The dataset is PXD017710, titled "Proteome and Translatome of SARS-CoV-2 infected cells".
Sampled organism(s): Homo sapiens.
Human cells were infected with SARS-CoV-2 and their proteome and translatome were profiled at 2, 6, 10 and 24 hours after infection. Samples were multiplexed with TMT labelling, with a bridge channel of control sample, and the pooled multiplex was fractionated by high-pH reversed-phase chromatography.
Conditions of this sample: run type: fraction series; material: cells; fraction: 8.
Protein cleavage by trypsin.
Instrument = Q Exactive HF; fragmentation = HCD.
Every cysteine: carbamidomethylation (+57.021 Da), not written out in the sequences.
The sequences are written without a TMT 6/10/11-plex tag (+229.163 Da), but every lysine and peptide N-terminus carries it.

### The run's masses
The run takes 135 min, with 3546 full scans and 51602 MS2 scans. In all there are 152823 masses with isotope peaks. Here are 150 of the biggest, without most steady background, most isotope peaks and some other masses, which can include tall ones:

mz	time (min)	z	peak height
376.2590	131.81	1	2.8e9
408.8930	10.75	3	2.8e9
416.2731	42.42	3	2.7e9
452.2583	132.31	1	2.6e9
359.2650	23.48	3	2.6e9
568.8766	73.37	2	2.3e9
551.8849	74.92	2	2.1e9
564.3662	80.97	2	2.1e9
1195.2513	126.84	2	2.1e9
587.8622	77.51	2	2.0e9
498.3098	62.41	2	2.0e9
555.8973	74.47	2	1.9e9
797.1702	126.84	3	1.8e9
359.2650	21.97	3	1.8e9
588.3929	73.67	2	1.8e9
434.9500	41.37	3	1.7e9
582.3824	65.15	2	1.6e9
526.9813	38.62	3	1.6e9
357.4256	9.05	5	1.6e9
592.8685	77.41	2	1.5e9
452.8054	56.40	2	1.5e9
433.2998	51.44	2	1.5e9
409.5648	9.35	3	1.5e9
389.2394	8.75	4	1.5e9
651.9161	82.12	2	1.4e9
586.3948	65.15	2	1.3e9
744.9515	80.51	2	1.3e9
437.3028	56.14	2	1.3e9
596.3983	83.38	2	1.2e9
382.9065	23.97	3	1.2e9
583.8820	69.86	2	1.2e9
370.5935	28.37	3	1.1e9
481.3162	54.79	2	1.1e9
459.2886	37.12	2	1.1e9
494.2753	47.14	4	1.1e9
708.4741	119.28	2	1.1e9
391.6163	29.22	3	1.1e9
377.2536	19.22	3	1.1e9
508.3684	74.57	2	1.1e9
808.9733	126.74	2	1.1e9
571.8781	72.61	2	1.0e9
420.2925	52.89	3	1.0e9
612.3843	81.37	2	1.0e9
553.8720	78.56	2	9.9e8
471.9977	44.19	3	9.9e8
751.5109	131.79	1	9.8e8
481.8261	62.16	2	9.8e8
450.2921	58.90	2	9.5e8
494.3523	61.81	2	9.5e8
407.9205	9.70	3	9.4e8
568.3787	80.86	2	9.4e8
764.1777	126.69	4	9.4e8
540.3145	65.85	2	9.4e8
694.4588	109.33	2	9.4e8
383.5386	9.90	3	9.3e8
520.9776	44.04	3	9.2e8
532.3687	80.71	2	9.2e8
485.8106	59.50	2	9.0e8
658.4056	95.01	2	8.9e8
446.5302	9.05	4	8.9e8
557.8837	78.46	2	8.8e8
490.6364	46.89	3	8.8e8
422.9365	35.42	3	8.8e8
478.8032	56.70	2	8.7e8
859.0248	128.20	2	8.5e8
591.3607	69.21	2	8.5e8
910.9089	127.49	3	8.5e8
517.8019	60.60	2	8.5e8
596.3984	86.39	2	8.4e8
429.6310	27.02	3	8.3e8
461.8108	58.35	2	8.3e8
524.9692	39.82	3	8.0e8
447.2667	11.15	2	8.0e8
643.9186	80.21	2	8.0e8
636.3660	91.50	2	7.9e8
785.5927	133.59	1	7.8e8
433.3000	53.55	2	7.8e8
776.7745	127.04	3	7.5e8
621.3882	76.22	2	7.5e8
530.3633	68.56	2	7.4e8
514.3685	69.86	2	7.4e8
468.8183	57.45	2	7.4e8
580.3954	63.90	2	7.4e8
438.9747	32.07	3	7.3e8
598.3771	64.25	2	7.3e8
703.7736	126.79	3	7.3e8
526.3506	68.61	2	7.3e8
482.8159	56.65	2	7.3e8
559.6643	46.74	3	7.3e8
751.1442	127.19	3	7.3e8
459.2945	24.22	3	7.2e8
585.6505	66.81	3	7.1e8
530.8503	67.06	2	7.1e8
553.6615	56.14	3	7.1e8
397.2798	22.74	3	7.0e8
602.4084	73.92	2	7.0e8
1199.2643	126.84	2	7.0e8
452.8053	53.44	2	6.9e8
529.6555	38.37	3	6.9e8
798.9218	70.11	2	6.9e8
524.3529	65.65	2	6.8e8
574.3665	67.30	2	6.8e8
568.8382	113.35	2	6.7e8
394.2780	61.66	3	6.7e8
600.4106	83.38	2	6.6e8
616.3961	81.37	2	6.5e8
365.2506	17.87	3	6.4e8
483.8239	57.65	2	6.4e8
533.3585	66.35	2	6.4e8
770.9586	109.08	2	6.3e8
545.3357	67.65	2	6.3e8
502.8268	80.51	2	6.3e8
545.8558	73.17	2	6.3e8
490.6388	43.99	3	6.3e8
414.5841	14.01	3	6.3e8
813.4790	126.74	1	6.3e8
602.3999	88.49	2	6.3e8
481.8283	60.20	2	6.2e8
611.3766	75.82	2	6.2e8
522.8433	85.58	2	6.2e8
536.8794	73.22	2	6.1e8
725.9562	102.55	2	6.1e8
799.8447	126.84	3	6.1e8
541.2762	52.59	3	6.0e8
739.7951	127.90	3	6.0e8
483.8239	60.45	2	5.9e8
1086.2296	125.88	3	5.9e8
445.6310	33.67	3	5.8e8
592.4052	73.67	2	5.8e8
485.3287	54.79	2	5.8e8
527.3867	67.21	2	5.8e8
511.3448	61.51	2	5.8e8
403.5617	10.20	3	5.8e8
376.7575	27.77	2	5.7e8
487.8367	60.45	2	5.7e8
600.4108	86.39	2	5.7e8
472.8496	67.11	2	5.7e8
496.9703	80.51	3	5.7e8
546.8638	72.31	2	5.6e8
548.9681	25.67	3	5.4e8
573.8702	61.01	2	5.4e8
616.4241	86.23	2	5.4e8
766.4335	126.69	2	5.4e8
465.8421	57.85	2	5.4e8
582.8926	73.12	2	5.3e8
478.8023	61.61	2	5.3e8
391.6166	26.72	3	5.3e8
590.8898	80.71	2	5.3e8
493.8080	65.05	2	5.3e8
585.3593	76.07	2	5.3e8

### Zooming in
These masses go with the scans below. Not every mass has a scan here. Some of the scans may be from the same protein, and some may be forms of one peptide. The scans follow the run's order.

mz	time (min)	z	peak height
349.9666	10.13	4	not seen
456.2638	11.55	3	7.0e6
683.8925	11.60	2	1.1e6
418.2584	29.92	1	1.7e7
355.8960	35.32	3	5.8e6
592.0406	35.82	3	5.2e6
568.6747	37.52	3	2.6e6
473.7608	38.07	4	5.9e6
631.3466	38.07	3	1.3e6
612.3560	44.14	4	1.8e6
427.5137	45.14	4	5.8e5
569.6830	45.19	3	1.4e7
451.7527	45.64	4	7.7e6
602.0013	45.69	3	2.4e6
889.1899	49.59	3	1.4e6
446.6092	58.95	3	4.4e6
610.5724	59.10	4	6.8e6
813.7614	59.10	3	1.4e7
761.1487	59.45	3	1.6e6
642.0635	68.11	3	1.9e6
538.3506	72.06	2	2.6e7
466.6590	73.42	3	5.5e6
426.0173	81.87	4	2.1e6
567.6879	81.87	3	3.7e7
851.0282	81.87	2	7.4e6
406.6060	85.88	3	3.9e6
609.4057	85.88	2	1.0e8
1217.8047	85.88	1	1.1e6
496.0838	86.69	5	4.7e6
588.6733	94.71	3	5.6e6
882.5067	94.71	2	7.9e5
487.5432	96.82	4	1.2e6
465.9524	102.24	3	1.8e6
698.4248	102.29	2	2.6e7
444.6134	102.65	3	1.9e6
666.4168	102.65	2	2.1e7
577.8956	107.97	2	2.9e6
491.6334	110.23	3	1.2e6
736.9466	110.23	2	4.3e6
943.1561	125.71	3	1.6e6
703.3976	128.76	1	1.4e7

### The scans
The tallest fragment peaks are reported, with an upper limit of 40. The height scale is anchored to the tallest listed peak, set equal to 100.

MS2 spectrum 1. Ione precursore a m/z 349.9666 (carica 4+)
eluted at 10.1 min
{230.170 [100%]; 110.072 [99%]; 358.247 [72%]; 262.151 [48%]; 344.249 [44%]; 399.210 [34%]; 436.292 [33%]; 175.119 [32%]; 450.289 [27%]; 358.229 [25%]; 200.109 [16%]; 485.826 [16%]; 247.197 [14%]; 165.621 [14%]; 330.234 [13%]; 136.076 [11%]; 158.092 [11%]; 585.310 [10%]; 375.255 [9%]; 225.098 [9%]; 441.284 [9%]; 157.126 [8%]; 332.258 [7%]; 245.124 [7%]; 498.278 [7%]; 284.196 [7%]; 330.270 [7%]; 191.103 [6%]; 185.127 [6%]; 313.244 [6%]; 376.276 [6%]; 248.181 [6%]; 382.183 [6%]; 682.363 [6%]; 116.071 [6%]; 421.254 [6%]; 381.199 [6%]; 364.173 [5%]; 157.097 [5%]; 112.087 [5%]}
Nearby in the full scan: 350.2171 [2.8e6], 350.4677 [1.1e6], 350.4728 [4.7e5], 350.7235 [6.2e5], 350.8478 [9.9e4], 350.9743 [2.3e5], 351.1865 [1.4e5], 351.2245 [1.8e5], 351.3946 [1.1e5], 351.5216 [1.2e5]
Sequence: QKPSVHSR, 99%
Peak annotations: 110.07 imm. H, 112.09 imm. R-NH3, 158.09 y1-NH3, 175.12 y1, 191.10 y3-H2O²⁺, 200.11 y3²⁺, 225.10 int. HS, 230.17 cleaved tag, 245.12 y2-NH3, 262.15 y2, 330.23 a1, 358.23 b1, 358.25 b2²⁺, 381.20 y3-H2O, 382.18 y3-NH3, 399.21 y3, 441.28 b4-H2O²⁺, 450.29 b4²⁺, 498.28 y4, 585.31 y5, 682.36 y6

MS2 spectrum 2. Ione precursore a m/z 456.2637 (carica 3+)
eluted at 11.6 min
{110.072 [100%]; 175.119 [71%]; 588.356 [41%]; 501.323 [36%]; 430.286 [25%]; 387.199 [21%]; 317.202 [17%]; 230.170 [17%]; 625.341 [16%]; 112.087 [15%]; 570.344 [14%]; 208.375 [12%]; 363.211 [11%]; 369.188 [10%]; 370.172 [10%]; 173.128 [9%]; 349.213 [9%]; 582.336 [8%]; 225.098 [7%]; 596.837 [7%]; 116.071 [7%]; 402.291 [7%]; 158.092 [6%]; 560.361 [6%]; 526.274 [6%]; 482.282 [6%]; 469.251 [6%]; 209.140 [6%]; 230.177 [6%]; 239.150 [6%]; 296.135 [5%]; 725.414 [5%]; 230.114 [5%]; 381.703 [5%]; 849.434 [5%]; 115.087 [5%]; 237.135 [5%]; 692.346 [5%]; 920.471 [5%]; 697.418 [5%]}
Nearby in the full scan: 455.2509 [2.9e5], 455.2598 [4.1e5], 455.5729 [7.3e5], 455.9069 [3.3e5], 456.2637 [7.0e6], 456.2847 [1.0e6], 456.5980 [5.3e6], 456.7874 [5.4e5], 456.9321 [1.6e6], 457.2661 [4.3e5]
Sequence: SIASHVRPDR, 99%
Peak annotations: 110.07 imm. H, 112.09 imm. R-NH3, 158.09 y1-NH3, 175.12 y1, 209.14 int. HV-CO, 225.10 int. SH, 230.17 cleaved tag, 237.14 int. HV, 296.14 int. ASH, 317.20 b1, 363.21 b5²⁺, 369.19 y3-H2O, 370.17 y3-NH3, 381.70 y6-NH3²⁺, 387.20 y3, 402.29 a2, 430.29 b2, 469.25 y8²⁺, 482.28 b7-NH3²⁺, 501.32 b3, 526.27 y4-NH3, 560.36 a4, 570.34 b4-H2O, 588.36 b4, 596.84 b9²⁺, 625.34 y5-NH3, 697.42 a5, 725.41 b5, 849.43 y7-NH3, 920.47 y8-NH3

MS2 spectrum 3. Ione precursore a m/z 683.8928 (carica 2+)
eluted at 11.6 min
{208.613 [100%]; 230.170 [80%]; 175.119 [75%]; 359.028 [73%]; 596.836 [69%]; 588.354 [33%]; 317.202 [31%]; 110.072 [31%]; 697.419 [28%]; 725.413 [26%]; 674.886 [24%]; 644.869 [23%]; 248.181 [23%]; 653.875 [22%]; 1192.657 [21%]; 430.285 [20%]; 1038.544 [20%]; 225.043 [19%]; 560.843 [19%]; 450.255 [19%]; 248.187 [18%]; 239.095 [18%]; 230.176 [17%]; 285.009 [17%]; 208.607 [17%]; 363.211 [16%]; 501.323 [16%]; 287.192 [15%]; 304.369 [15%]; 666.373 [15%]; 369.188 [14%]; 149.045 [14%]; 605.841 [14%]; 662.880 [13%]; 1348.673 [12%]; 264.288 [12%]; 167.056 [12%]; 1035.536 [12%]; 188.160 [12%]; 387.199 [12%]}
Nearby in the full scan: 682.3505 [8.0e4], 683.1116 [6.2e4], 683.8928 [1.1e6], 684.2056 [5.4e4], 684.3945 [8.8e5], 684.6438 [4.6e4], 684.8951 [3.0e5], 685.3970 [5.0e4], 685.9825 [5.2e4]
The same neutral mass as scan 2, at another charge and at about the same time. Recurring here: that scan's b2, b3, b4, b5, b5²⁺, b9²⁺, y1 and y3.
Sequence: SIASHVRPDR, 99%
Peak annotations: 110.07 imm. H, 175.12 y1, 230.17 cleaved tag, 317.20 b1, 363.21 b5²⁺, 369.19 y3-H2O, 387.20 y3, 430.29 b2, 501.32 b3, 588.35 b4, 596.84 b9²⁺, 674.89 precursor-H2O²⁺, 697.42 a5, 725.41 b5, 1192.66 b9

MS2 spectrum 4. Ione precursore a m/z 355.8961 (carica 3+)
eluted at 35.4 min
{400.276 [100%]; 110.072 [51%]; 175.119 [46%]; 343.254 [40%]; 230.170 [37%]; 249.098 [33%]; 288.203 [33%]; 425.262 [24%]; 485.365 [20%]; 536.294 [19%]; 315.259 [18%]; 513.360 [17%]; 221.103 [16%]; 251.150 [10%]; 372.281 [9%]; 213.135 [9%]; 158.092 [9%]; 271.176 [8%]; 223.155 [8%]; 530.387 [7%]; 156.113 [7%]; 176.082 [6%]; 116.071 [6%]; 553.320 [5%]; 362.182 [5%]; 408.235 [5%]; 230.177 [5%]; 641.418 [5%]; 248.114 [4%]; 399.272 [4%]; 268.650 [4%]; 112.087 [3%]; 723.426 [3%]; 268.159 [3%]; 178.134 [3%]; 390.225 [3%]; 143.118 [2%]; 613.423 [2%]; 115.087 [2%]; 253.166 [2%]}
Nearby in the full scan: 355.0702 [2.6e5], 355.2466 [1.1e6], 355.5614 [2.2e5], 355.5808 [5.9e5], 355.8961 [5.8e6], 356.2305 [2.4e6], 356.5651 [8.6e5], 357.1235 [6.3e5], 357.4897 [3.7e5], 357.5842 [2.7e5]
Sequence: LGLQHLR, 99%
Peak annotations: 110.07 imm. H, 112.09 imm. R-NH3, 158.09 y1-NH3, 175.12 y1, 213.14 y3²⁺, 223.16 int. HL-CO, 230.17 cleaved tag, 251.15 int. HL, 268.65 y4-NH3²⁺, 271.18 y2-NH3, 288.20 y2, 315.26 a1, 343.25 b1, 372.28 a2, 400.28 b2, 408.24 y3-NH3, 425.26 y3, 485.37 a3, 513.36 b3, 536.29 y4-NH3, 553.32 y4, 613.42 a4, 641.42 b4, 723.43 y6

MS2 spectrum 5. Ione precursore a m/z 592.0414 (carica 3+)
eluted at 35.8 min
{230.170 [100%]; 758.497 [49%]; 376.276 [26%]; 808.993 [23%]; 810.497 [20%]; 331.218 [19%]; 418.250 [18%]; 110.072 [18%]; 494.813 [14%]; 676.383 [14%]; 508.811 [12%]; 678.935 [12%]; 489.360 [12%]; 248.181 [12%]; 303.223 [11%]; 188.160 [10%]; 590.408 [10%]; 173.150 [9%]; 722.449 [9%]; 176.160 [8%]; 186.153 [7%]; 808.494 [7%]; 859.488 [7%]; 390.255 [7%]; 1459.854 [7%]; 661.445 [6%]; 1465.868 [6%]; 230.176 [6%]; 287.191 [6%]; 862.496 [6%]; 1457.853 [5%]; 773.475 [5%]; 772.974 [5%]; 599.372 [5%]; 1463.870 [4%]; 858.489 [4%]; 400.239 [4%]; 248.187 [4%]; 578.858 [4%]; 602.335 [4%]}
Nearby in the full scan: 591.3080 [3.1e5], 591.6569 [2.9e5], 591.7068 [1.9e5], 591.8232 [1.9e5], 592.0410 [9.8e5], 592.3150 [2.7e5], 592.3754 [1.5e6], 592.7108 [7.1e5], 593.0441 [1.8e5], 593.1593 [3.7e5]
Sequence: TSPSGKPATLK, 99%
Peak annotations: 230.17 cleaved tag, 287.19 y3-NH3²⁺, 303.22 a1, 331.22 b1, 376.28 y1, 390.26 a2, 400.24 b2-H2O, 418.25 b2, 489.36 y2, 508.81 b6²⁺, 590.41 y3, 599.37 int. PSGK, 602.34 b4, 661.45 y4, 678.94 y9²⁺, 722.45 y10²⁺, 758.50 y5

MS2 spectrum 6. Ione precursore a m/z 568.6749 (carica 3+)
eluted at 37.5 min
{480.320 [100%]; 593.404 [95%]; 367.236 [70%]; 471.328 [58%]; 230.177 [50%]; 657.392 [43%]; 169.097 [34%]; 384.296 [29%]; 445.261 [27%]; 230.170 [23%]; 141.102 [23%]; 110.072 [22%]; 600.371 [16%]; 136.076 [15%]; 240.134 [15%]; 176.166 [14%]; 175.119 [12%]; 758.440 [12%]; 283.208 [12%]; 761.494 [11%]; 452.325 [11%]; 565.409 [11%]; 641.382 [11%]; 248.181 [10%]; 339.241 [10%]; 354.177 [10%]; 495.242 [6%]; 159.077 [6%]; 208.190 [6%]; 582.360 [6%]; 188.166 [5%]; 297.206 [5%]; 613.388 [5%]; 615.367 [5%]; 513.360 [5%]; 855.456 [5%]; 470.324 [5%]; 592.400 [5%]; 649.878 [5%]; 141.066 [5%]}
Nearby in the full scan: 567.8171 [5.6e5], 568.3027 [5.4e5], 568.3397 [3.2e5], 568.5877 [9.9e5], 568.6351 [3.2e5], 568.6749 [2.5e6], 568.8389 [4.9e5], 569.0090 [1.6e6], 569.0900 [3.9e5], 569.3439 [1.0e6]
Sequence: not identified

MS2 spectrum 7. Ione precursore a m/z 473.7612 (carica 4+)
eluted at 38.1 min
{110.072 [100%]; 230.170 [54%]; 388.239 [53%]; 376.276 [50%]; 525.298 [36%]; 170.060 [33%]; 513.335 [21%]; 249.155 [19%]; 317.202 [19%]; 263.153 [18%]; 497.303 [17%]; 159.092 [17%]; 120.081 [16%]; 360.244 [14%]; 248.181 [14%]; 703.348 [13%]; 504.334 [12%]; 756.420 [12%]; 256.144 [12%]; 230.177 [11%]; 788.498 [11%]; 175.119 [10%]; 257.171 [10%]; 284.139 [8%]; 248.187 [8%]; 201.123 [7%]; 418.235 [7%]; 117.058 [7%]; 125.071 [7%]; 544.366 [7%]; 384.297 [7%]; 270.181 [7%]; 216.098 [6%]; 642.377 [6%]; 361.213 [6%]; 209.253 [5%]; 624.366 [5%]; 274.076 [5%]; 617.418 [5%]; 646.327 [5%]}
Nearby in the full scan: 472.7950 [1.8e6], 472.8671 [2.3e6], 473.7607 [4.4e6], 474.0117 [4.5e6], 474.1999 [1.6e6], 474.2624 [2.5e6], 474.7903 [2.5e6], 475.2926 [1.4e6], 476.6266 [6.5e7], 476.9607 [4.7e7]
Sequence: SAHLTNPWNEHK, 99%
Peak annotations: 110.07 imm. H, 159.09 imm. W, 216.10 int. TN, 230.17 cleaved tag, 256.14 int. PW-CO, 257.17 y2²⁺, 263.15 b3²⁺, 284.14 int. PW, 317.20 b1, 360.24 a2, 361.21 b5-H2O²⁺, 376.28 y1, 388.24 b2, 418.24 b6-H2O²⁺, 497.30 a3, 513.34 y2, 525.30 b3, 624.37 y3-H2O, 642.38 y3, 756.42 y4

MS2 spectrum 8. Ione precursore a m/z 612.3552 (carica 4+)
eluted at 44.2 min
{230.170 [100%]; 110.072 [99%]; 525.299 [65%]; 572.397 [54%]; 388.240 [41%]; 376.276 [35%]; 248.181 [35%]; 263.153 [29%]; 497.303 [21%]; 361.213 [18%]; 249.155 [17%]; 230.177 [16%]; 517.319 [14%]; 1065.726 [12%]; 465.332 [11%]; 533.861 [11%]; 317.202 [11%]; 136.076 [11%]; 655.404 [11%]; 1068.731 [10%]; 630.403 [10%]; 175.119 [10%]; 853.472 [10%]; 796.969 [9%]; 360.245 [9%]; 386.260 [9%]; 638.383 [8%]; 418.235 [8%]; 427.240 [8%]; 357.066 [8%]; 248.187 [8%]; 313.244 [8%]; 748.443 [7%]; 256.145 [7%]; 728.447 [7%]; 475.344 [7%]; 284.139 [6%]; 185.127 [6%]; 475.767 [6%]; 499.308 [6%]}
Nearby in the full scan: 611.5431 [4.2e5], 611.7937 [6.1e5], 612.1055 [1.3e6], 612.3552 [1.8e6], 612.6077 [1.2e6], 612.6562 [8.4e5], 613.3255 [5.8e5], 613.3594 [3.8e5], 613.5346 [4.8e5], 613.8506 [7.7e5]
Sequence: SAHLTNPWNEHKPVK selected as M+1, 99%
Peak annotations: 110.07 imm. H, 230.17 cleaved tag, 256.15 int. PW-CO, 263.15 b3²⁺, 284.14 int. PW, 317.20 b1, 360.25 a2, 361.21 b5-H2O²⁺, 376.28 y1, 388.24 b2, 418.24 b6-H2O²⁺, 427.24 b6²⁺, 465.33 y4²⁺, 475.34 y2, 475.77 b7²⁺, 497.30 a3, 525.30 b3, 533.86 y5²⁺, 572.40 y3, 638.38 b4, 655.40 y7²⁺, 748.44 y8²⁺, 796.97 y9²⁺, 853.47 b6

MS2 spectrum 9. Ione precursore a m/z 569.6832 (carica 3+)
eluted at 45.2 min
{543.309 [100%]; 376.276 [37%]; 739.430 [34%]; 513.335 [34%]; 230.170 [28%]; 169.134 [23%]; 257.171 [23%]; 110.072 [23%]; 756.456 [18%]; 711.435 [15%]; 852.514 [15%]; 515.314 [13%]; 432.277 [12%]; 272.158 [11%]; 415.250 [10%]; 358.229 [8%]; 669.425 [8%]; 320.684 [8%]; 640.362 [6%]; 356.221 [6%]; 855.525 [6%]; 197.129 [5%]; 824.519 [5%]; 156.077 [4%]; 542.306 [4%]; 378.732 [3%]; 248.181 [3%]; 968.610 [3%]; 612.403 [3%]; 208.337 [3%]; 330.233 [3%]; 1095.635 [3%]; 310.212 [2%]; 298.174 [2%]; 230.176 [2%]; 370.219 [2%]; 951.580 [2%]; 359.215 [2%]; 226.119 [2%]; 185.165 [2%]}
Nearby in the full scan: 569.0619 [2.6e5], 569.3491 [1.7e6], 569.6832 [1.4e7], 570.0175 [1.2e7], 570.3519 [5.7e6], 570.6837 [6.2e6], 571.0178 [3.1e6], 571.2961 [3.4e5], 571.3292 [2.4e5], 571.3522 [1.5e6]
Sequence: QGQPVLVSGVHK, 99%
Peak annotations: 110.07 imm. H, 169.13 int. PV-CO, 197.13 int. PV, 226.12 int. QP, 230.17 cleaved tag, 257.17 y2²⁺, 310.21 int. PVL, 330.23 a1, 358.23 b1, 370.22 y5-NH3²⁺, 376.28 y1, 378.73 y5²⁺, 415.25 b2, 513.34 y2, 515.31 a3, 543.31 b3, 612.40 y3, 640.36 b4, 669.43 y4, 711.44 a5, 739.43 b5, 756.46 y5, 824.52 a6, 852.51 b6, 855.53 y6, 951.58 b7, 968.61 y7, 1095.64 b9

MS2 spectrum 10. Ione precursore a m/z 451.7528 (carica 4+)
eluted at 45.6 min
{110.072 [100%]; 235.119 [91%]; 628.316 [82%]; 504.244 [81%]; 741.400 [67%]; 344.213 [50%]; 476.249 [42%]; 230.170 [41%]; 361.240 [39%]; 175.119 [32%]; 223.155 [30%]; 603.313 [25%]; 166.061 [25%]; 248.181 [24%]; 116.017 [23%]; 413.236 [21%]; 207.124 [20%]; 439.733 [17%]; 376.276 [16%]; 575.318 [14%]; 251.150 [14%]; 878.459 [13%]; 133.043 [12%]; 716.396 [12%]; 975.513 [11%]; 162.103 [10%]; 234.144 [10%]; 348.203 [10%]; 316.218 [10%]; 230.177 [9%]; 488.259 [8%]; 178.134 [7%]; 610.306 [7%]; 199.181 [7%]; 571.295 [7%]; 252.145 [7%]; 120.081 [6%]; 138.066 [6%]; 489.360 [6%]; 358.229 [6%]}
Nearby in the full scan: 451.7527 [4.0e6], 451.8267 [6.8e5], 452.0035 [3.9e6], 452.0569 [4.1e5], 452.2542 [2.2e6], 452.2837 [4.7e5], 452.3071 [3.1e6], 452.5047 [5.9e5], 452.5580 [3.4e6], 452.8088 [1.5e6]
Sequence: NCVILPHIGSATHR, 99%
Peak annotations: 110.07 imm. H, 133.04 imm. C(cam), 175.12 y1, 207.12 int. PH-CO, 223.16 int. HI-CO, 230.17 cleaved tag, 235.12 int. PH, 251.15 int. HI, 316.22 a1, 344.21 b1, 348.20 int. LPH, 439.73 y8²⁺, 476.25 a2, 488.26 y9²⁺, 504.24 b2, 571.30 y5, 575.32 a3, 603.31 b3, 610.31 y6-H2O, 628.32 y6, 716.40 b4, 741.40 y7, 878.46 y8, 975.51 y9

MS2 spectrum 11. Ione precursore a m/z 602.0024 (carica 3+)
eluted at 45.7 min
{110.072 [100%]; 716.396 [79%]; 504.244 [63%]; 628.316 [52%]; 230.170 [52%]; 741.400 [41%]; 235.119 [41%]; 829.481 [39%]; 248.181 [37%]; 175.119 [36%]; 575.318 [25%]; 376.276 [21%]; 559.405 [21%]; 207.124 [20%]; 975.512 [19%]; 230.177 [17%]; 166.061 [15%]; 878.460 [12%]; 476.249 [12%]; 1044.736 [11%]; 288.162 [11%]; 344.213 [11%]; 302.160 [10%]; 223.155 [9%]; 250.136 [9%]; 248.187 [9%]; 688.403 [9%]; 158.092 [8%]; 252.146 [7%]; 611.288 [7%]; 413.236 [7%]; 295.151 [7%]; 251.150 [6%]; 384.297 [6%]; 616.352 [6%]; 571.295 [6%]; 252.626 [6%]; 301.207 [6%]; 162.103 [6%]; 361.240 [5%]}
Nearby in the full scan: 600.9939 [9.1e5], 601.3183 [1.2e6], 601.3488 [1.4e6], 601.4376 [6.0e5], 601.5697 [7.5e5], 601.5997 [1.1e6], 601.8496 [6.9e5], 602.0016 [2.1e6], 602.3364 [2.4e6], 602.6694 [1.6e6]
The same neutral mass as scan 10, in a different charge state and at about the same time. Shared peaks include that scan's b2, b4, y1, y5, y6, y7, y8 and y9.
Sequence: NCVILPHIGSATHR, 99%
Peak annotations: 110.07 imm. H, 158.09 y1-NH3, 175.12 y1, 207.12 int. PH-CO, 223.16 int. HI-CO, 230.17 cleaved tag, 235.12 int. PH, 251.15 int. HI, 295.15 y2-NH3, 344.21 b1, 476.25 a2, 504.24 b2, 571.30 y5, 575.32 a3, 611.29 y6-NH3, 628.32 y6, 688.40 a4, 716.40 b4, 741.40 y7, 829.48 b5, 878.46 y8, 975.51 y9

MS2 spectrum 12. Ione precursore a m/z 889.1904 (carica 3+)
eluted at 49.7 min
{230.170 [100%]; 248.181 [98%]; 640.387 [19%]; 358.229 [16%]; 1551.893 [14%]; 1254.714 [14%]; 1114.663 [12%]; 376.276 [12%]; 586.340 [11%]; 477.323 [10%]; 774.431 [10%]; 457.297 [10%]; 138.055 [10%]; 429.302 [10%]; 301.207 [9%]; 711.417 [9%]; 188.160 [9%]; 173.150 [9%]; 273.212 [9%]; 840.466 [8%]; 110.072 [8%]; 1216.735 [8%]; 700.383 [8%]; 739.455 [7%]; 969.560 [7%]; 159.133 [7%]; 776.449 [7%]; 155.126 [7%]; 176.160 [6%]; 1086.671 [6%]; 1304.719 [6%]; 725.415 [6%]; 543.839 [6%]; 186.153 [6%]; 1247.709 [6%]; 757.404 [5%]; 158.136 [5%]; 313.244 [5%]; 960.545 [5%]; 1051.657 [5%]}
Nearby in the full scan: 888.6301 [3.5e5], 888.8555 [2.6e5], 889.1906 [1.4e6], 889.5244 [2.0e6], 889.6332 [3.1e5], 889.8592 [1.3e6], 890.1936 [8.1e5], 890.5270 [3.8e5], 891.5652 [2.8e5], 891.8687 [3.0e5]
Sequence: none found

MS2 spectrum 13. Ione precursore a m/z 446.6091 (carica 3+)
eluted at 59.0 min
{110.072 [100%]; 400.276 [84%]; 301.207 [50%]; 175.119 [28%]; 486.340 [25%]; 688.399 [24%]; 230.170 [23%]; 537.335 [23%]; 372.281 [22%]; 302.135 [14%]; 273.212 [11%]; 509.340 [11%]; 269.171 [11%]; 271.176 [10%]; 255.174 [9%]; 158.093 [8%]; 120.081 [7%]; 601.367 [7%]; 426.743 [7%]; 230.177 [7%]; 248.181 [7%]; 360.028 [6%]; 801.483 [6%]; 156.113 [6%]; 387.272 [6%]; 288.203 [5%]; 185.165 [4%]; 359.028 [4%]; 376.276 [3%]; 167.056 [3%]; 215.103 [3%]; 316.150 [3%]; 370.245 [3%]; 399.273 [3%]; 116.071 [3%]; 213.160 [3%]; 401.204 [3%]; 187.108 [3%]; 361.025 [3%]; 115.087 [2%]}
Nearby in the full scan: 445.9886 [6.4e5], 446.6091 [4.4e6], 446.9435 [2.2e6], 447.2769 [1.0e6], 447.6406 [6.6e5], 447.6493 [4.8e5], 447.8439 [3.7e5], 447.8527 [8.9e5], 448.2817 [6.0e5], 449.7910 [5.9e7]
Sequence: AVHLSDVVLR, 99%
Peak annotations: 110.07 imm. H, 158.09 y1-NH3, 175.12 y1, 185.17 int. VL-CO, 187.11 int. DV-CO, 213.16 int. VL, 215.10 int. DV, 230.17 cleaved tag, 269.17 b3²⁺, 271.18 y2-NH3, 273.21 a1, 288.20 y2, 301.21 b1, 302.14 int. SDV, 316.15 int. LSD, 370.25 y3-NH3, 372.28 a2, 387.27 y3, 400.28 b2, 401.20 int. SDVV, 426.74 b6²⁺, 486.34 y4, 509.34 a3, 537.34 b3, 601.37 y5, 688.40 y6, 801.48 y7

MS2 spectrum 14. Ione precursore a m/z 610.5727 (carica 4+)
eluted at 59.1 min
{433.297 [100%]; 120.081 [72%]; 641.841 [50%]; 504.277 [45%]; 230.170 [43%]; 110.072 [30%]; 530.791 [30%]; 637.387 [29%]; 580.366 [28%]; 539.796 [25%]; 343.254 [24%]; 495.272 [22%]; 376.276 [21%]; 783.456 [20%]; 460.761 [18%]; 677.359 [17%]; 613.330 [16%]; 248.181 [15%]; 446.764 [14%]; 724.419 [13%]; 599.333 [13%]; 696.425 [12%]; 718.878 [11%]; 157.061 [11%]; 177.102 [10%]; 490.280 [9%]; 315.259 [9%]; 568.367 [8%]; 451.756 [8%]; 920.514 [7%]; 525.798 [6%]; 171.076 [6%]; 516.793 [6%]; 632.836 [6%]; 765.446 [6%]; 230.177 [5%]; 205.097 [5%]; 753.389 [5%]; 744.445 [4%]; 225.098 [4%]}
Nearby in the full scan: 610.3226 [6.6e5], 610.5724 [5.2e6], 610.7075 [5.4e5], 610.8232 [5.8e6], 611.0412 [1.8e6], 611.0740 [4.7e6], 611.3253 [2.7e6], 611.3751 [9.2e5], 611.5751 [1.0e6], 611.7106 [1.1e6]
Sequence: LPQQSHSAFGATSSSSGFGK, 99%
Peak annotations: 110.07 imm. H, 120.08 imm. F, 177.10 int. FG-CO, 205.10 int. FG, 225.10 int. SH, 230.17 cleaved tag, 315.26 a1, 343.25 b1, 376.28 y1, 433.30 y2, 451.76 b6-H2O²⁺, 460.76 b6²⁺, 495.27 b7-H2O²⁺, 504.28 b7²⁺, 530.79 b8-H2O²⁺, 539.80 b8²⁺, 568.37 b3, 580.37 y3, 613.33 b9²⁺, 632.84 b10-H2O²⁺, 637.39 y4, 641.84 b10²⁺, 677.36 b11²⁺, 696.43 b4, 718.88 b12-H2O²⁺, 724.42 y5, 765.45 b5-H2O, 783.46 b5, 920.51 b6

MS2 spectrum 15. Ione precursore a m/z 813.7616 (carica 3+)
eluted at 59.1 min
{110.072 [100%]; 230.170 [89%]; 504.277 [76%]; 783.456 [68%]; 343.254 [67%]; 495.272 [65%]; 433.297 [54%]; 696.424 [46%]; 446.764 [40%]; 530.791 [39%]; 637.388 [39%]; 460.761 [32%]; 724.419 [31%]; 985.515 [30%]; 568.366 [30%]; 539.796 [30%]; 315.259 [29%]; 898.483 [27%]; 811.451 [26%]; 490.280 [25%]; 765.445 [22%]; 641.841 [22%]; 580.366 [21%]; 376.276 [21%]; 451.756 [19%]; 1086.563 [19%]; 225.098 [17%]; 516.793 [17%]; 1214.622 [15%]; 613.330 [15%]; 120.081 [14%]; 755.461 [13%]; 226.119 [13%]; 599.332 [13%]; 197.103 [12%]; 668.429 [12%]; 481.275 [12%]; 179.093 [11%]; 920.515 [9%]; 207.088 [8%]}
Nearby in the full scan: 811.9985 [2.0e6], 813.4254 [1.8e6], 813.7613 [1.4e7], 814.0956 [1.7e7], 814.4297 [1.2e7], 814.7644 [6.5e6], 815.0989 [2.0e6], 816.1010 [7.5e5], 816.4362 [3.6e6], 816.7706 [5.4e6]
The same neutral mass as scan 14, at another charge and at about the same time. The peaks in common include that scan's b8²⁺, b9²⁺, b10²⁺, y1, y2, y3, y4 and y5.
Sequence: LPQQSHSAFGATSSSSGFGK, 99%
Peak annotations: 110.07 imm. H, 120.08 imm. F, 197.10 int. SH-CO, 207.09 int. SH-H2O, 225.10 int. SH, 226.12 int. PQ, 230.17 cleaved tag, 315.26 a1, 343.25 b1, 376.28 y1, 433.30 y2, 451.76 b6-H2O²⁺, 460.76 b6²⁺, 495.27 b7-H2O²⁺, 504.28 b7²⁺, 530.79 b8-H2O²⁺, 539.80 b8²⁺, 568.37 b3, 580.37 y3, 613.33 b9²⁺, 637.39 y4, 641.84 b10²⁺, 668.43 a4, 696.42 b4, 724.42 y5, 755.46 a5, 765.45 b5-H2O, 783.46 b5, 811.45 y6, 898.48 y7, 920.52 b6, 985.52 y8, 1086.56 y9, 1214.62 y11

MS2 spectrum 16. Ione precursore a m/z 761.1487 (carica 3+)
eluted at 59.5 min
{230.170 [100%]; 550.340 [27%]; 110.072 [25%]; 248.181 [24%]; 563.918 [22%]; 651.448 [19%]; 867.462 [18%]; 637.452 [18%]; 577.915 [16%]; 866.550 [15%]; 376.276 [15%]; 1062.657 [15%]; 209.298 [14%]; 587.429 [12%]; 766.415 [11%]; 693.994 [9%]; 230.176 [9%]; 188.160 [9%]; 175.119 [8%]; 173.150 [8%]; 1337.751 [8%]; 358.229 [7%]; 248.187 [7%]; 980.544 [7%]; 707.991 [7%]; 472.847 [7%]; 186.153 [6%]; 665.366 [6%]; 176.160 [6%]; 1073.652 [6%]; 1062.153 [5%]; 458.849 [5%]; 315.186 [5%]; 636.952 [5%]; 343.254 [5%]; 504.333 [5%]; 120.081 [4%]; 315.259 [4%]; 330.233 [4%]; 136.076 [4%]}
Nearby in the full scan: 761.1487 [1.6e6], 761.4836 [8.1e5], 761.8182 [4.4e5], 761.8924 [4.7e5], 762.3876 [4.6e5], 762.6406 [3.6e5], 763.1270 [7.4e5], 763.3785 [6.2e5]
Sequence: KKPLFITTDSSK, 99%
Peak annotations: 120.08 imm. F, 230.17 cleaved tag, 376.28 y1, 472.85 b2²⁺, 550.34 y3, 577.92 b4²⁺, 587.43 b1, 651.45 b5²⁺, 665.37 y4, 707.99 b6²⁺, 766.42 y5, 866.55 b9²⁺, 867.46 y6, 980.54 y7, 1337.75 y10

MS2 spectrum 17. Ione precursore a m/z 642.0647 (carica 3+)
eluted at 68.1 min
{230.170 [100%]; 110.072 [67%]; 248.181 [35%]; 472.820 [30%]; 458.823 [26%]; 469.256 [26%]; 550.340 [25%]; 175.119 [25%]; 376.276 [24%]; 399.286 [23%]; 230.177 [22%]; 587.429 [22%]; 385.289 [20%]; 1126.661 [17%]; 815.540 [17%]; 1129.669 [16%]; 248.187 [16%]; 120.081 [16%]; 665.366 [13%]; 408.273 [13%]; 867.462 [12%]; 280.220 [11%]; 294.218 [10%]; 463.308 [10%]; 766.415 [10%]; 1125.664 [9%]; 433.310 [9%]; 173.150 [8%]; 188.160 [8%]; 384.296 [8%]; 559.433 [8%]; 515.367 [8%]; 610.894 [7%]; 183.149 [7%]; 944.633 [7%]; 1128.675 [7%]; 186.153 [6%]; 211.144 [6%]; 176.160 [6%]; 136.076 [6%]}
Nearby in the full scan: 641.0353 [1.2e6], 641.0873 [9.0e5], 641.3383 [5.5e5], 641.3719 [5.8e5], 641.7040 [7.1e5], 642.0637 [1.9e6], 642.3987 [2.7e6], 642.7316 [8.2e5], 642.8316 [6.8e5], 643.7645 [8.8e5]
Relative to scan 16, the neutral mass is about 357.25 Da lighter. Recurring here: that scan's b1, y1, y3, y4, y5 and y6. Shifted by that mass, divided by the ion's charge: scan 16's b2²⁺ to 294.22 (b1²⁺ here), b4²⁺ to 399.29 (b3²⁺ here), b5²⁺ to 472.82 (b4²⁺ here).
Sequence: KPLFITTDSSK, 99%
Peak annotations: 120.08 imm. F, 230.17 cleaved tag, 294.22 b1²⁺, 376.28 y1, 399.29 b3²⁺, 463.31 y2, 472.82 b4²⁺, 550.34 y3, 559.43 a1, 587.43 b1, 665.37 y4, 766.42 y5, 867.46 y6, 944.63 b4

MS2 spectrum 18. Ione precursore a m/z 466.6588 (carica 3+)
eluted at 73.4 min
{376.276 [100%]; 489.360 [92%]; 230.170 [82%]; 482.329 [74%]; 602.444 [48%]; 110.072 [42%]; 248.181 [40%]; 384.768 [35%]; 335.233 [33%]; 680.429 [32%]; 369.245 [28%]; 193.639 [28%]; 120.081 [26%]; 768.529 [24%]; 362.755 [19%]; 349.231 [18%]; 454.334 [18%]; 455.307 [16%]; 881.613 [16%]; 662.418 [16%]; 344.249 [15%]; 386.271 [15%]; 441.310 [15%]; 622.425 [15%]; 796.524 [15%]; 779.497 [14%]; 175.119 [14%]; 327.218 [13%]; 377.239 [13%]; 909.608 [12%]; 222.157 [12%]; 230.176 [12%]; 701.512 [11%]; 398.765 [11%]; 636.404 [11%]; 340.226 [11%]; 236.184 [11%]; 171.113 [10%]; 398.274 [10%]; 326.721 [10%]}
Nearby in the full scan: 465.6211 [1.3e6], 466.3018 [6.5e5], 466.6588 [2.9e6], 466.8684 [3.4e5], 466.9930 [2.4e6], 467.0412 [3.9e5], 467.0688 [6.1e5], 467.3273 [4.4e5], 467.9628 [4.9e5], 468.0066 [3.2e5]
Sequence: RLPTVLLK, 65%; or RTPIVIIK, 35%
Peak annotations (top candidate): 193.64 b1²⁺, 230.17 cleaved tag, 340.23 b4-H2O²⁺, 349.23 b4²⁺, 376.28 y1, 386.27 b1, 398.77 b5²⁺, 455.31 b6²⁺, 482.33 b2-NH3, 489.36 y2, 602.44 y3, 680.43 b4-NH3, 701.51 y4, 768.53 a5, 779.50 b5-NH3, 796.52 b5, 881.61 a6, 909.61 b6

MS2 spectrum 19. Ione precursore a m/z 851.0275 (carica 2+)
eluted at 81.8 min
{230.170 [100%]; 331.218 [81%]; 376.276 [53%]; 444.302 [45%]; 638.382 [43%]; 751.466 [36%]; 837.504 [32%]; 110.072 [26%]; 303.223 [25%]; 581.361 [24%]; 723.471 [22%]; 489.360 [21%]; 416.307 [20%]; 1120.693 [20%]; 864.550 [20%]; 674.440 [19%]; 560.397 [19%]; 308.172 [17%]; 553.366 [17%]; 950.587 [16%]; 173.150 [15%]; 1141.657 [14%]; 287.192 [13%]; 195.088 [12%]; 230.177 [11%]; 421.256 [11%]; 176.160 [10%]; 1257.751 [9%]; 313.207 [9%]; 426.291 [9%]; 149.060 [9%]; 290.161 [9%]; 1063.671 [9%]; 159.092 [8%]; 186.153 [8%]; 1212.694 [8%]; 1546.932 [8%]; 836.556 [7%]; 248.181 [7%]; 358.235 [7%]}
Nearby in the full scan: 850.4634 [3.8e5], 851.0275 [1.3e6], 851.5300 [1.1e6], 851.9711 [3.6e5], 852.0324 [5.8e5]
Sequence: TIHGLIYNALK, 99%
Peak annotations: 110.07 imm. H, 195.09 int. HG, 230.17 cleaved tag, 303.22 a1, 308.17 int. IHG, 331.22 b1, 376.28 y1, 416.31 a2, 421.26 int. IHGL, 426.29 b2-H2O, 444.30 b2, 489.36 y2, 553.37 a3, 560.40 y3, 581.36 b3, 638.38 b4, 674.44 y4, 723.47 a5, 751.47 b5, 836.56 a6, 837.50 y5, 864.55 b6, 950.59 y6, 1063.67 y7, 1120.69 y8, 1141.66 b8, 1212.69 b9, 1257.75 y9

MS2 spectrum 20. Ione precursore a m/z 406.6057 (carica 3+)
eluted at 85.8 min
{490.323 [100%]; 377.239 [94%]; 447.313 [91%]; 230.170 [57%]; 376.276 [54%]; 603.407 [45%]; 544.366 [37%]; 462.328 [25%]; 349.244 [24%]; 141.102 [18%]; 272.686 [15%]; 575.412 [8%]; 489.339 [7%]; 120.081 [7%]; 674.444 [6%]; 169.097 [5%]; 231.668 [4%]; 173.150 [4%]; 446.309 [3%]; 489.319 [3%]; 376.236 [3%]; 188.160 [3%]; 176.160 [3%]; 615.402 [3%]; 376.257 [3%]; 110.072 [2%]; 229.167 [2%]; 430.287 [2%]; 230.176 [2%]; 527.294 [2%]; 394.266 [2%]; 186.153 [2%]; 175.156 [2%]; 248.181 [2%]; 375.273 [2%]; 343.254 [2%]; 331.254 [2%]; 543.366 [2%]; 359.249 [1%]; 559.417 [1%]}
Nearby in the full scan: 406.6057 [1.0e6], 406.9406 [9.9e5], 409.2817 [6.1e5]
Sequence: FILAPAK, 99%
Peak annotations: 120.08 imm. F, 141.10 int. AP-CO, 169.10 int. AP, 230.17 cleaved tag, 272.69 y3²⁺, 349.24 a1, 359.25 y1-NH3, 376.28 y1, 377.24 b1, 430.29 y2-NH3, 447.31 y2, 462.33 a2, 490.32 b2, 544.37 y3, 575.41 a3, 603.41 b3, 615.40 y4, 674.44 b4

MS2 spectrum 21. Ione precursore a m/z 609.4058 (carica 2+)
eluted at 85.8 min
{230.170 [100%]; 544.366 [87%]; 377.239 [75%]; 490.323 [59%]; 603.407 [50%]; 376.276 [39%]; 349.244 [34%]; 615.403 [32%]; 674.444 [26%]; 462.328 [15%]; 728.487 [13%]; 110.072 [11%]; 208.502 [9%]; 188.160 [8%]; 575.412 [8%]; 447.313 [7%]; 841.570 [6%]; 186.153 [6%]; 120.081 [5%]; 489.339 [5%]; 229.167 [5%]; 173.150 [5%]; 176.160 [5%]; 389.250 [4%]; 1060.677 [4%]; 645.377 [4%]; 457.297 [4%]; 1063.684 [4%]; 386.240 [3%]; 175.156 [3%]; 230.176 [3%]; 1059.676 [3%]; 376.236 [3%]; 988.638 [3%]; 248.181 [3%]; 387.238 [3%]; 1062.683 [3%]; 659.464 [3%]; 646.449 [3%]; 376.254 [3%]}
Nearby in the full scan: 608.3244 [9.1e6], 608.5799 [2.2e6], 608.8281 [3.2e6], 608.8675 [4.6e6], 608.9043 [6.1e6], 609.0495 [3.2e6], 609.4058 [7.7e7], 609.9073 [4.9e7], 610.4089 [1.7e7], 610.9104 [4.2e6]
The same neutral mass as scan 20, at another charge and at about the same time. Shared peaks include scan 20's b1, b2, b3, b4, y1, y2, y3 and y4.
Sequence: FILAPAK, 99%
Peak annotations: 120.08 imm. F, 230.17 cleaved tag, 349.24 a1, 376.28 y1, 377.24 b1, 447.31 y2, 462.33 a2, 490.32 b2, 544.37 y3, 575.41 a3, 603.41 b3, 615.40 y4, 646.45 a4, 674.44 b4, 728.49 y5, 841.57 y6

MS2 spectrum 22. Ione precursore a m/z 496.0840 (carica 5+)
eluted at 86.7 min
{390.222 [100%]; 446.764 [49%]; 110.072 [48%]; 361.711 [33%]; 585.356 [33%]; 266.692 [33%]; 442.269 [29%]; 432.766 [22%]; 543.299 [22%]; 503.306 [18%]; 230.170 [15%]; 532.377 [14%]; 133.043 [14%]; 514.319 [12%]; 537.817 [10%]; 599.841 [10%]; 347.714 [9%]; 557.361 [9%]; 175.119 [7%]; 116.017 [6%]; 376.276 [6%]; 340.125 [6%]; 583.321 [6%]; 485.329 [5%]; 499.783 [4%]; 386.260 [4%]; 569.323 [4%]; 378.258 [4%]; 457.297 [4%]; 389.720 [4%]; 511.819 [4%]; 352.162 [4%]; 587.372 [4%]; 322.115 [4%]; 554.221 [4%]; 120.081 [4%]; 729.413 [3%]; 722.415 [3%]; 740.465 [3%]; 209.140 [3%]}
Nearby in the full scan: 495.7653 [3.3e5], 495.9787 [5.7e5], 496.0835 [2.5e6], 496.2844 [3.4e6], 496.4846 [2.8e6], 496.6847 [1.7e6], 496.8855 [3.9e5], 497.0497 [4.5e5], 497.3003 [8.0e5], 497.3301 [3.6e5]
Sequence: GVAGAHGLLCLLSDHVDKR, 99%
Peak annotations: 110.07 imm. H, 133.04 imm. C(cam), 175.12 y1, 230.17 cleaved tag, 266.69 y2²⁺, 322.12 int. SDH-H2O, 340.13 int. SDH, 352.16 int. DHV, 361.71 b6²⁺, 386.26 b2, 390.22 b7²⁺, 442.27 y5²⁺, 446.76 b8²⁺, 457.30 b3, 499.78 y6²⁺, 503.31 b9²⁺, 514.32 b4, 532.38 y2, 543.30 y7²⁺, 557.36 a5, 583.32 b10²⁺, 585.36 b5, 599.84 y8²⁺, 722.42 b6

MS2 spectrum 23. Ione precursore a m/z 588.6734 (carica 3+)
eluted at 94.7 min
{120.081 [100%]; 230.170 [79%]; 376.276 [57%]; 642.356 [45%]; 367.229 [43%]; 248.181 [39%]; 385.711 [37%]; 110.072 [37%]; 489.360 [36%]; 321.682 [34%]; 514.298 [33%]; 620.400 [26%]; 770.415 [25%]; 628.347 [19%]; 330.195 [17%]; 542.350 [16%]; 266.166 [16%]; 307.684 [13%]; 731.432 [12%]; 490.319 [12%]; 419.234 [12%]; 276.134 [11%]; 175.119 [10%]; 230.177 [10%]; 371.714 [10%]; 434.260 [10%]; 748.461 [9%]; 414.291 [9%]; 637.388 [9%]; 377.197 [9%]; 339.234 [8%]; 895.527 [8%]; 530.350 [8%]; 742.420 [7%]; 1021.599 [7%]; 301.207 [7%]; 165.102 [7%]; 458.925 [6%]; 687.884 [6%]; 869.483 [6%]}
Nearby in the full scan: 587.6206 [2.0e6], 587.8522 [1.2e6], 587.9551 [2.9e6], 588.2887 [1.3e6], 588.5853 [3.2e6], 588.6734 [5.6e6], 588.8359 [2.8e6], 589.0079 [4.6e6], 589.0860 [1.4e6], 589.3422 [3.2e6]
Sequence: HFQQVFQMLK, 99%
Peak annotations: 110.07 imm. H, 120.08 imm. F, 230.17 cleaved tag, 276.13 int. FQ, 321.68 b3²⁺, 339.23 a1, 367.23 b1, 376.28 y1, 377.20 b4-NH3²⁺, 385.71 b4²⁺, 489.36 y2, 514.30 b2, 620.40 y3, 642.36 b3, 731.43 y4-NH3, 742.42 a4, 748.46 y4, 770.42 b4, 869.48 b5, 895.53 y5

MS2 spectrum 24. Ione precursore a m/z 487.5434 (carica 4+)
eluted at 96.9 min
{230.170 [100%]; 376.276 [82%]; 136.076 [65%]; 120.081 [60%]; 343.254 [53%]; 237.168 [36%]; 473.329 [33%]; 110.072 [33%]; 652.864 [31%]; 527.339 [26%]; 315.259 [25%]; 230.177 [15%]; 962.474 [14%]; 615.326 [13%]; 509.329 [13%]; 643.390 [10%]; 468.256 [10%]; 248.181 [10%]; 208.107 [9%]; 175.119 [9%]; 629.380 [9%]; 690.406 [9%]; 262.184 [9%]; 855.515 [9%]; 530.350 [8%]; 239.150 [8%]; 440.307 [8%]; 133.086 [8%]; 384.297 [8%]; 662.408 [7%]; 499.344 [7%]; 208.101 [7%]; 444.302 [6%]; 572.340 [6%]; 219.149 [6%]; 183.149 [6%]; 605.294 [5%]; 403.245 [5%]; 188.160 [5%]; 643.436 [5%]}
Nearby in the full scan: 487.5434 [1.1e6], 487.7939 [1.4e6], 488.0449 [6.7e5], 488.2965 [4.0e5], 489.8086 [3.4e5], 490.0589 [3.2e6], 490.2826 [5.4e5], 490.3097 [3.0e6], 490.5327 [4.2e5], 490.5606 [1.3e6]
Sequence: LPSYFVRPDLGPK, 99%
Peak annotations: 120.08 imm. F, 136.08 imm. Y, 230.17 cleaved tag, 237.17 y2²⁺, 315.26 a1, 343.25 b1, 376.28 y1, 403.25 int. FVR, 440.31 b2, 468.26 int. VRPD, 473.33 y2, 499.34 a3, 509.33 b3-H2O, 527.34 b3, 530.35 y3, 629.38 y9²⁺, 643.44 y4, 652.86 b9²⁺, 662.41 a4, 690.41 b4, 855.52 y6

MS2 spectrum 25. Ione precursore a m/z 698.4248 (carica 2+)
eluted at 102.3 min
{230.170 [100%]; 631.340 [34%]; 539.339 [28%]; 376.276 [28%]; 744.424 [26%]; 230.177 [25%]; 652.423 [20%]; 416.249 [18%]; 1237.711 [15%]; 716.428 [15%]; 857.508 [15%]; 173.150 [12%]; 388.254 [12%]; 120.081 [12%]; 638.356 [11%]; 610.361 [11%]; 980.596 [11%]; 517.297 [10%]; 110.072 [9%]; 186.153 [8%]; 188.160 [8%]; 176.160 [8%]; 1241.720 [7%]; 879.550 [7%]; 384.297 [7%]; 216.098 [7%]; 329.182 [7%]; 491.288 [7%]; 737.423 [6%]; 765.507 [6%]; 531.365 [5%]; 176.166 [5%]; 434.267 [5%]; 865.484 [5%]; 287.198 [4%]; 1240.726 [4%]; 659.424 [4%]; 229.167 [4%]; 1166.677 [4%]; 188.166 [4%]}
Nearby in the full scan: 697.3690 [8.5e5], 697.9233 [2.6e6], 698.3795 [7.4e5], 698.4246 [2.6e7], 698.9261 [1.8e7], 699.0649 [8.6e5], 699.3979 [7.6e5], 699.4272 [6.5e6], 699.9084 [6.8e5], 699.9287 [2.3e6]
Sequence: WTNLLYK, 99%
Peak annotations: 216.10 int. TN, 230.17 cleaved tag, 329.18 int. TNL, 376.28 y1, 388.25 a1, 416.25 b1, 517.30 b2, 539.34 y2, 631.34 b3, 652.42 y3, 716.43 a4, 744.42 b4, 765.51 y4, 857.51 b5, 879.55 y5, 980.60 y6

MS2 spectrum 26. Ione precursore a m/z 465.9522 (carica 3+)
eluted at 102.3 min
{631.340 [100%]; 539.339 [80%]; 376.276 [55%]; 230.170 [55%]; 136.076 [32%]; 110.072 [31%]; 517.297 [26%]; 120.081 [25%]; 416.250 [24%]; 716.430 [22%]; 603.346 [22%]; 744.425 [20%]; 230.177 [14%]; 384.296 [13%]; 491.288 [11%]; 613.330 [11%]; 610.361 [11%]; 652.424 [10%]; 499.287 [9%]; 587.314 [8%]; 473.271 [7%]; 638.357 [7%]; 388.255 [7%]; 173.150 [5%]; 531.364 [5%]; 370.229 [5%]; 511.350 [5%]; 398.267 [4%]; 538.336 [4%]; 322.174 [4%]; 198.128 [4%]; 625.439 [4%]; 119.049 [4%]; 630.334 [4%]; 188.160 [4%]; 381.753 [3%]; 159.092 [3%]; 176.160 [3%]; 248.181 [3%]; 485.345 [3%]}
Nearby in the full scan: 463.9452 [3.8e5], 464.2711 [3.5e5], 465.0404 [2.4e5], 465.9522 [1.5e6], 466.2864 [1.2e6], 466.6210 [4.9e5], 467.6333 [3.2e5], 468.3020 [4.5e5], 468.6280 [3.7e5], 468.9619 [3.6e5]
The same neutral mass as scan 25, in a different charge state and at about the same time. The peaks in common include scan 25's b1, b2, b3, b4, y1, y2 and y3.
Sequence: WTNLLYK, 99%
Peak annotations: 136.08 imm. Y, 159.09 imm. W, 230.17 cleaved tag, 376.28 y1, 388.26 a1, 416.25 b1, 499.29 b2-H2O, 517.30 b2, 539.34 y2, 603.35 a3, 613.33 b3-H2O, 631.34 b3, 652.42 y3, 716.43 a4, 744.43 b4

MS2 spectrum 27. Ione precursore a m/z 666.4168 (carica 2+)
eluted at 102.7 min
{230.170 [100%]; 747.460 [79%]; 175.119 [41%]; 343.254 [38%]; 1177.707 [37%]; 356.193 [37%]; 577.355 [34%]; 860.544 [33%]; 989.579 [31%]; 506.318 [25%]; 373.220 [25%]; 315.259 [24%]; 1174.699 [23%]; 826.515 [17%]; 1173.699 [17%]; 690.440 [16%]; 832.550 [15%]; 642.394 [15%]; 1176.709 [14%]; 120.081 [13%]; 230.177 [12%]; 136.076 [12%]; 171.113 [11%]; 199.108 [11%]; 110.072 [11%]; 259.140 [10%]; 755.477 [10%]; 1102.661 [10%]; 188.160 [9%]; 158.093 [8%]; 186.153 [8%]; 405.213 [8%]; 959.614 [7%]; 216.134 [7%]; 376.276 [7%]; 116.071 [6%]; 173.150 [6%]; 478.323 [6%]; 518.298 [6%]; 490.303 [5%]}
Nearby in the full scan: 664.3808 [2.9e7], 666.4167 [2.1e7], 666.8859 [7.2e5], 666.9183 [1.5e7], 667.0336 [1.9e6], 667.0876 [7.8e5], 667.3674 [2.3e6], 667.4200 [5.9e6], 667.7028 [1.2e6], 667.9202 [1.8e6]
Sequence: LYALGLVPTR, 99%
Peak annotations: 136.08 imm. Y, 158.09 y1-NH3, 171.11 int. LG, 175.12 y1, 199.11 int. PT, 230.17 cleaved tag, 259.14 y2-NH3, 315.26 a1, 343.25 b1, 356.19 y3-NH3, 373.22 y3, 405.21 int. YALG, 478.32 a2, 506.32 b2, 577.36 b3, 642.39 y6, 690.44 b4, 747.46 b5, 755.48 y7, 826.52 y8, 832.55 a6, 860.54 b6, 959.61 b7, 989.58 y9

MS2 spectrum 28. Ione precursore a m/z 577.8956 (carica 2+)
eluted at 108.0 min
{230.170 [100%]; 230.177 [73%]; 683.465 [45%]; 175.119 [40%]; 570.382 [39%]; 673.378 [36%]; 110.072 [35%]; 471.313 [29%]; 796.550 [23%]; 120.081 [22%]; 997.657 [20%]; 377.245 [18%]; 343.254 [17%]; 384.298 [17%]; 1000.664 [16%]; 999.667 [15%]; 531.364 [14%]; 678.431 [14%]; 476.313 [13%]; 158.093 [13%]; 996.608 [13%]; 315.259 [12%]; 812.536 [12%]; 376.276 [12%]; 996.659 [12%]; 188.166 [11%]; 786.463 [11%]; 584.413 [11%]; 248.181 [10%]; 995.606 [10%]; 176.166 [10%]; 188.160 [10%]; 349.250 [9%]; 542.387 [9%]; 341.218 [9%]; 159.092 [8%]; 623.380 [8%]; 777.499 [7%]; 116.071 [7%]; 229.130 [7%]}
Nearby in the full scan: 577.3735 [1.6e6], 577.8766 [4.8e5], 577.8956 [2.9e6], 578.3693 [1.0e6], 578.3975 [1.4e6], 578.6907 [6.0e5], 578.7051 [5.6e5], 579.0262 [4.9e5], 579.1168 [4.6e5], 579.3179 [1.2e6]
Sequence: LQVLLLAR, 99%
Peak annotations: 158.09 y1-NH3, 175.12 y1, 229.13 y2-NH3, 230.17 cleaved tag, 315.26 a1, 341.22 int. QVL, 343.25 b1, 471.31 b2, 542.39 a3, 570.38 b3, 683.47 b4, 796.55 b5, 812.54 y7

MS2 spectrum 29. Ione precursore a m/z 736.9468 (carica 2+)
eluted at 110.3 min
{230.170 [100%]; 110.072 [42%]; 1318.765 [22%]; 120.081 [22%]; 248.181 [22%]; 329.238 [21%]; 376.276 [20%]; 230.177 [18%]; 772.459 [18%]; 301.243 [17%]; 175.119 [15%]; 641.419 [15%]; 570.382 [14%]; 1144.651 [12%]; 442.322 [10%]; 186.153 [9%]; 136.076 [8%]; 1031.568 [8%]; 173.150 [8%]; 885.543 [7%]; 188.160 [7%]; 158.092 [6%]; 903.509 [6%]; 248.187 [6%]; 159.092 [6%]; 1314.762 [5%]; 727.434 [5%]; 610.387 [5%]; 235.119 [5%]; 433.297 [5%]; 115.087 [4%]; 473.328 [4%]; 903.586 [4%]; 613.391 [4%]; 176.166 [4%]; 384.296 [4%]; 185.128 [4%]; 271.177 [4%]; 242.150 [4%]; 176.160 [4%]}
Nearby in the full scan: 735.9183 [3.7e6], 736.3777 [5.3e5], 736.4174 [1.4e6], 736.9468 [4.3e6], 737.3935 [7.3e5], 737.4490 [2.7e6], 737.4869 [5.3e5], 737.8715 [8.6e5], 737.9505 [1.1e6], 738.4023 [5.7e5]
Sequence: VLQAMLATQLR, 99%
Peak annotations: 158.09 y1-NH3, 175.12 y1, 230.17 cleaved tag, 271.18 y2-NH3, 301.24 a1, 329.24 b1, 442.32 b2, 570.38 b3, 641.42 b4, 772.46 b5, 885.54 b6, 903.51 y8, 1031.57 y9, 1144.65 y10

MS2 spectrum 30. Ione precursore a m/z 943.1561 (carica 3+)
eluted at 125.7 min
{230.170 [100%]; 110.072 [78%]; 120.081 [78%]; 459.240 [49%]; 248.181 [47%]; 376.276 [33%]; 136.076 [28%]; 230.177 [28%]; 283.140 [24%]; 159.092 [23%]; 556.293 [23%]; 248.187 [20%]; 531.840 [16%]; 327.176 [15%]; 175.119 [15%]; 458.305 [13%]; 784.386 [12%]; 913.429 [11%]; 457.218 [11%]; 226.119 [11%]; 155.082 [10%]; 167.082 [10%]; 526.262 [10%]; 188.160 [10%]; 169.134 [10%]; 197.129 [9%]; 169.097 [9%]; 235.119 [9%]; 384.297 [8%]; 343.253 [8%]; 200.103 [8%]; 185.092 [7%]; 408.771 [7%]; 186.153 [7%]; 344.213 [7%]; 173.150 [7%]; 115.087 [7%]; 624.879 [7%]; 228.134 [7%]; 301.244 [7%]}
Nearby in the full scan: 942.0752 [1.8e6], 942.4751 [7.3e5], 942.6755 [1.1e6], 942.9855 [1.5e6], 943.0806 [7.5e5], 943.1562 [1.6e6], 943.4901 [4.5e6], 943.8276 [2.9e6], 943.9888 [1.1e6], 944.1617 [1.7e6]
Sequence: KGTAVFWYNLFASGEGDYSTR, 90%
Peak annotations: 120.08 imm. F, 136.08 imm. Y, 159.09 imm. W, 175.12 y1, 230.17 cleaved tag, 408.77 b4²⁺, 458.31 b5²⁺, 526.26 y4, 531.84 b6²⁺, 624.88 b7²⁺

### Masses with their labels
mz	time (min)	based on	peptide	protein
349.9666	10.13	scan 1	QKPSVHSR	YTHDC1
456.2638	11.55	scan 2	SIASHVRPDR	DDX42
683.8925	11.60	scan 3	SIASHVRPDR	DDX42
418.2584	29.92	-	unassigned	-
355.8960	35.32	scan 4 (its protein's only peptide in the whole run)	LGLQHLR	ARF5 (rests on one peptide)
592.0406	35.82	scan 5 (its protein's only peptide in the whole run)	TSPSGKPATLK	APEX1 (rests on one peptide)
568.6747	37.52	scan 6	unassigned	-
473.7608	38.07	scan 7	SAHLTNPWNEHK	YTHDC1
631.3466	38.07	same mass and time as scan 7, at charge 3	SAHLTNPWNEHK	YTHDC1
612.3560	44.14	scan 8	SAHLTNPWNEHKPVK selected as M+1	YTHDC1
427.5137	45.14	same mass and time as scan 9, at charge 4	QGQPVLVSGVHK	KDM3B
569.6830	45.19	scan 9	QGQPVLVSGVHK	KDM3B
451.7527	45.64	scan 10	NCVILPHIGSATHR	GRHPR
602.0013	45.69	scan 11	NCVILPHIGSATHR	GRHPR
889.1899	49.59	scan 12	unassigned	-
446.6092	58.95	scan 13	AVHLSDVVLR	PEX11B
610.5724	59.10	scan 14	LPQQSHSAFGATSSSSGFGK	DDX42
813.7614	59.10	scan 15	LPQQSHSAFGATSSSSGFGK	DDX42
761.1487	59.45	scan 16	KKPLFITTDSSK	KDM3B
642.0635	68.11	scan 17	KPLFITTDSSK	KDM3B
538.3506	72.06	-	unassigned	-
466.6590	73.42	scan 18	RLPTVLLK (uncertain)	IMP3, if the peptide is right
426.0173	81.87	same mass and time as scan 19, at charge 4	TIHGLIYNALK	PPP2R5D (or a close relative)
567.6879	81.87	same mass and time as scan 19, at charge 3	TIHGLIYNALK	PPP2R5D (or a close relative)
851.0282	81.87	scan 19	TIHGLIYNALK	PPP2R5D (or a close relative)
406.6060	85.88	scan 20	FILAPAK	P4HA1
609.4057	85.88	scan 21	FILAPAK	P4HA1
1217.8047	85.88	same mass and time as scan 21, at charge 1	FILAPAK	P4HA1
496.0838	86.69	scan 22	GVAGAHGLLCLLSDHVDKR	GRHPR
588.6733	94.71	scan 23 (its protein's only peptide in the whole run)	HFQQVFQMLK	RARS2 (rests on one peptide)
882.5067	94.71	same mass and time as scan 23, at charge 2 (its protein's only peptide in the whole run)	HFQQVFQMLK	RARS2 (rests on one peptide)
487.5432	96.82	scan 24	LPSYFVRPDLGPK	KDM3B
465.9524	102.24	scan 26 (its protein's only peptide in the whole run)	WTNLLYK	SURF6 (rests on one peptide)
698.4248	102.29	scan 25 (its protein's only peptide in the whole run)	WTNLLYK	SURF6 (rests on one peptide)
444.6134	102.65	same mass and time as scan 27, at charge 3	LYALGLVPTR	IMP3
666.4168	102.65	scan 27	LYALGLVPTR	IMP3
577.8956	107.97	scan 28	LQVLLLAR	PEX11B
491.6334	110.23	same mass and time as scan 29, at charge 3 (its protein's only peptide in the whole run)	VLQAMLATQLR	GPC1 (rests on one peptide)
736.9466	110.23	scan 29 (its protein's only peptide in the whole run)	VLQAMLATQLR	GPC1 (rests on one peptide)
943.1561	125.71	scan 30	KGTAVFWYNLFASGEGDYSTR	P4HA1
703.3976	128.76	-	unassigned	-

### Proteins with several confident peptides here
- Scans 1, 7 and 8: 3 peptides of YTH domain-containing protein 1 (YTHDC1, Q96MU7). These scans cover residues 60-67 and 458-472 of its 727 residues.
- Scans 2, 3, 14 and 15: 2 peptides of ATP-dependent RNA helicase DDX42 (DDX42, Q86XP3). These scans cover residues 31-50 and 423-432 of its 938 residues.
- Scans 9, 16, 17 and 24: 4 peptides of Lysine-specific demethylase 3B (KDM3B, Q7LBC6). These scans cover residues 689-700, 1411-1422 and 1527-1539 of its 1761 residues.
- Scans 10, 11 and 22: 2 peptides of Glyoxylate reductase/hydroxypyruvate reductase (GRHPR, Q9UBQ7). These scans cover residues 48-66 and 287-300 of its 328 residues.
- Scans 13 and 28: 2 peptides of Peroxisomal membrane protein 11B (PEX11B, O96011). These scans cover residues 74-83 and 192-199 of its 259 residues.
- Scans 20, 21 and 30: 2 peptides of Prolyl 4-hydroxylase subunit alpha-1 (P4HA1, P13674). These scans cover residues 321-327 and 479-499 of its 534 residues.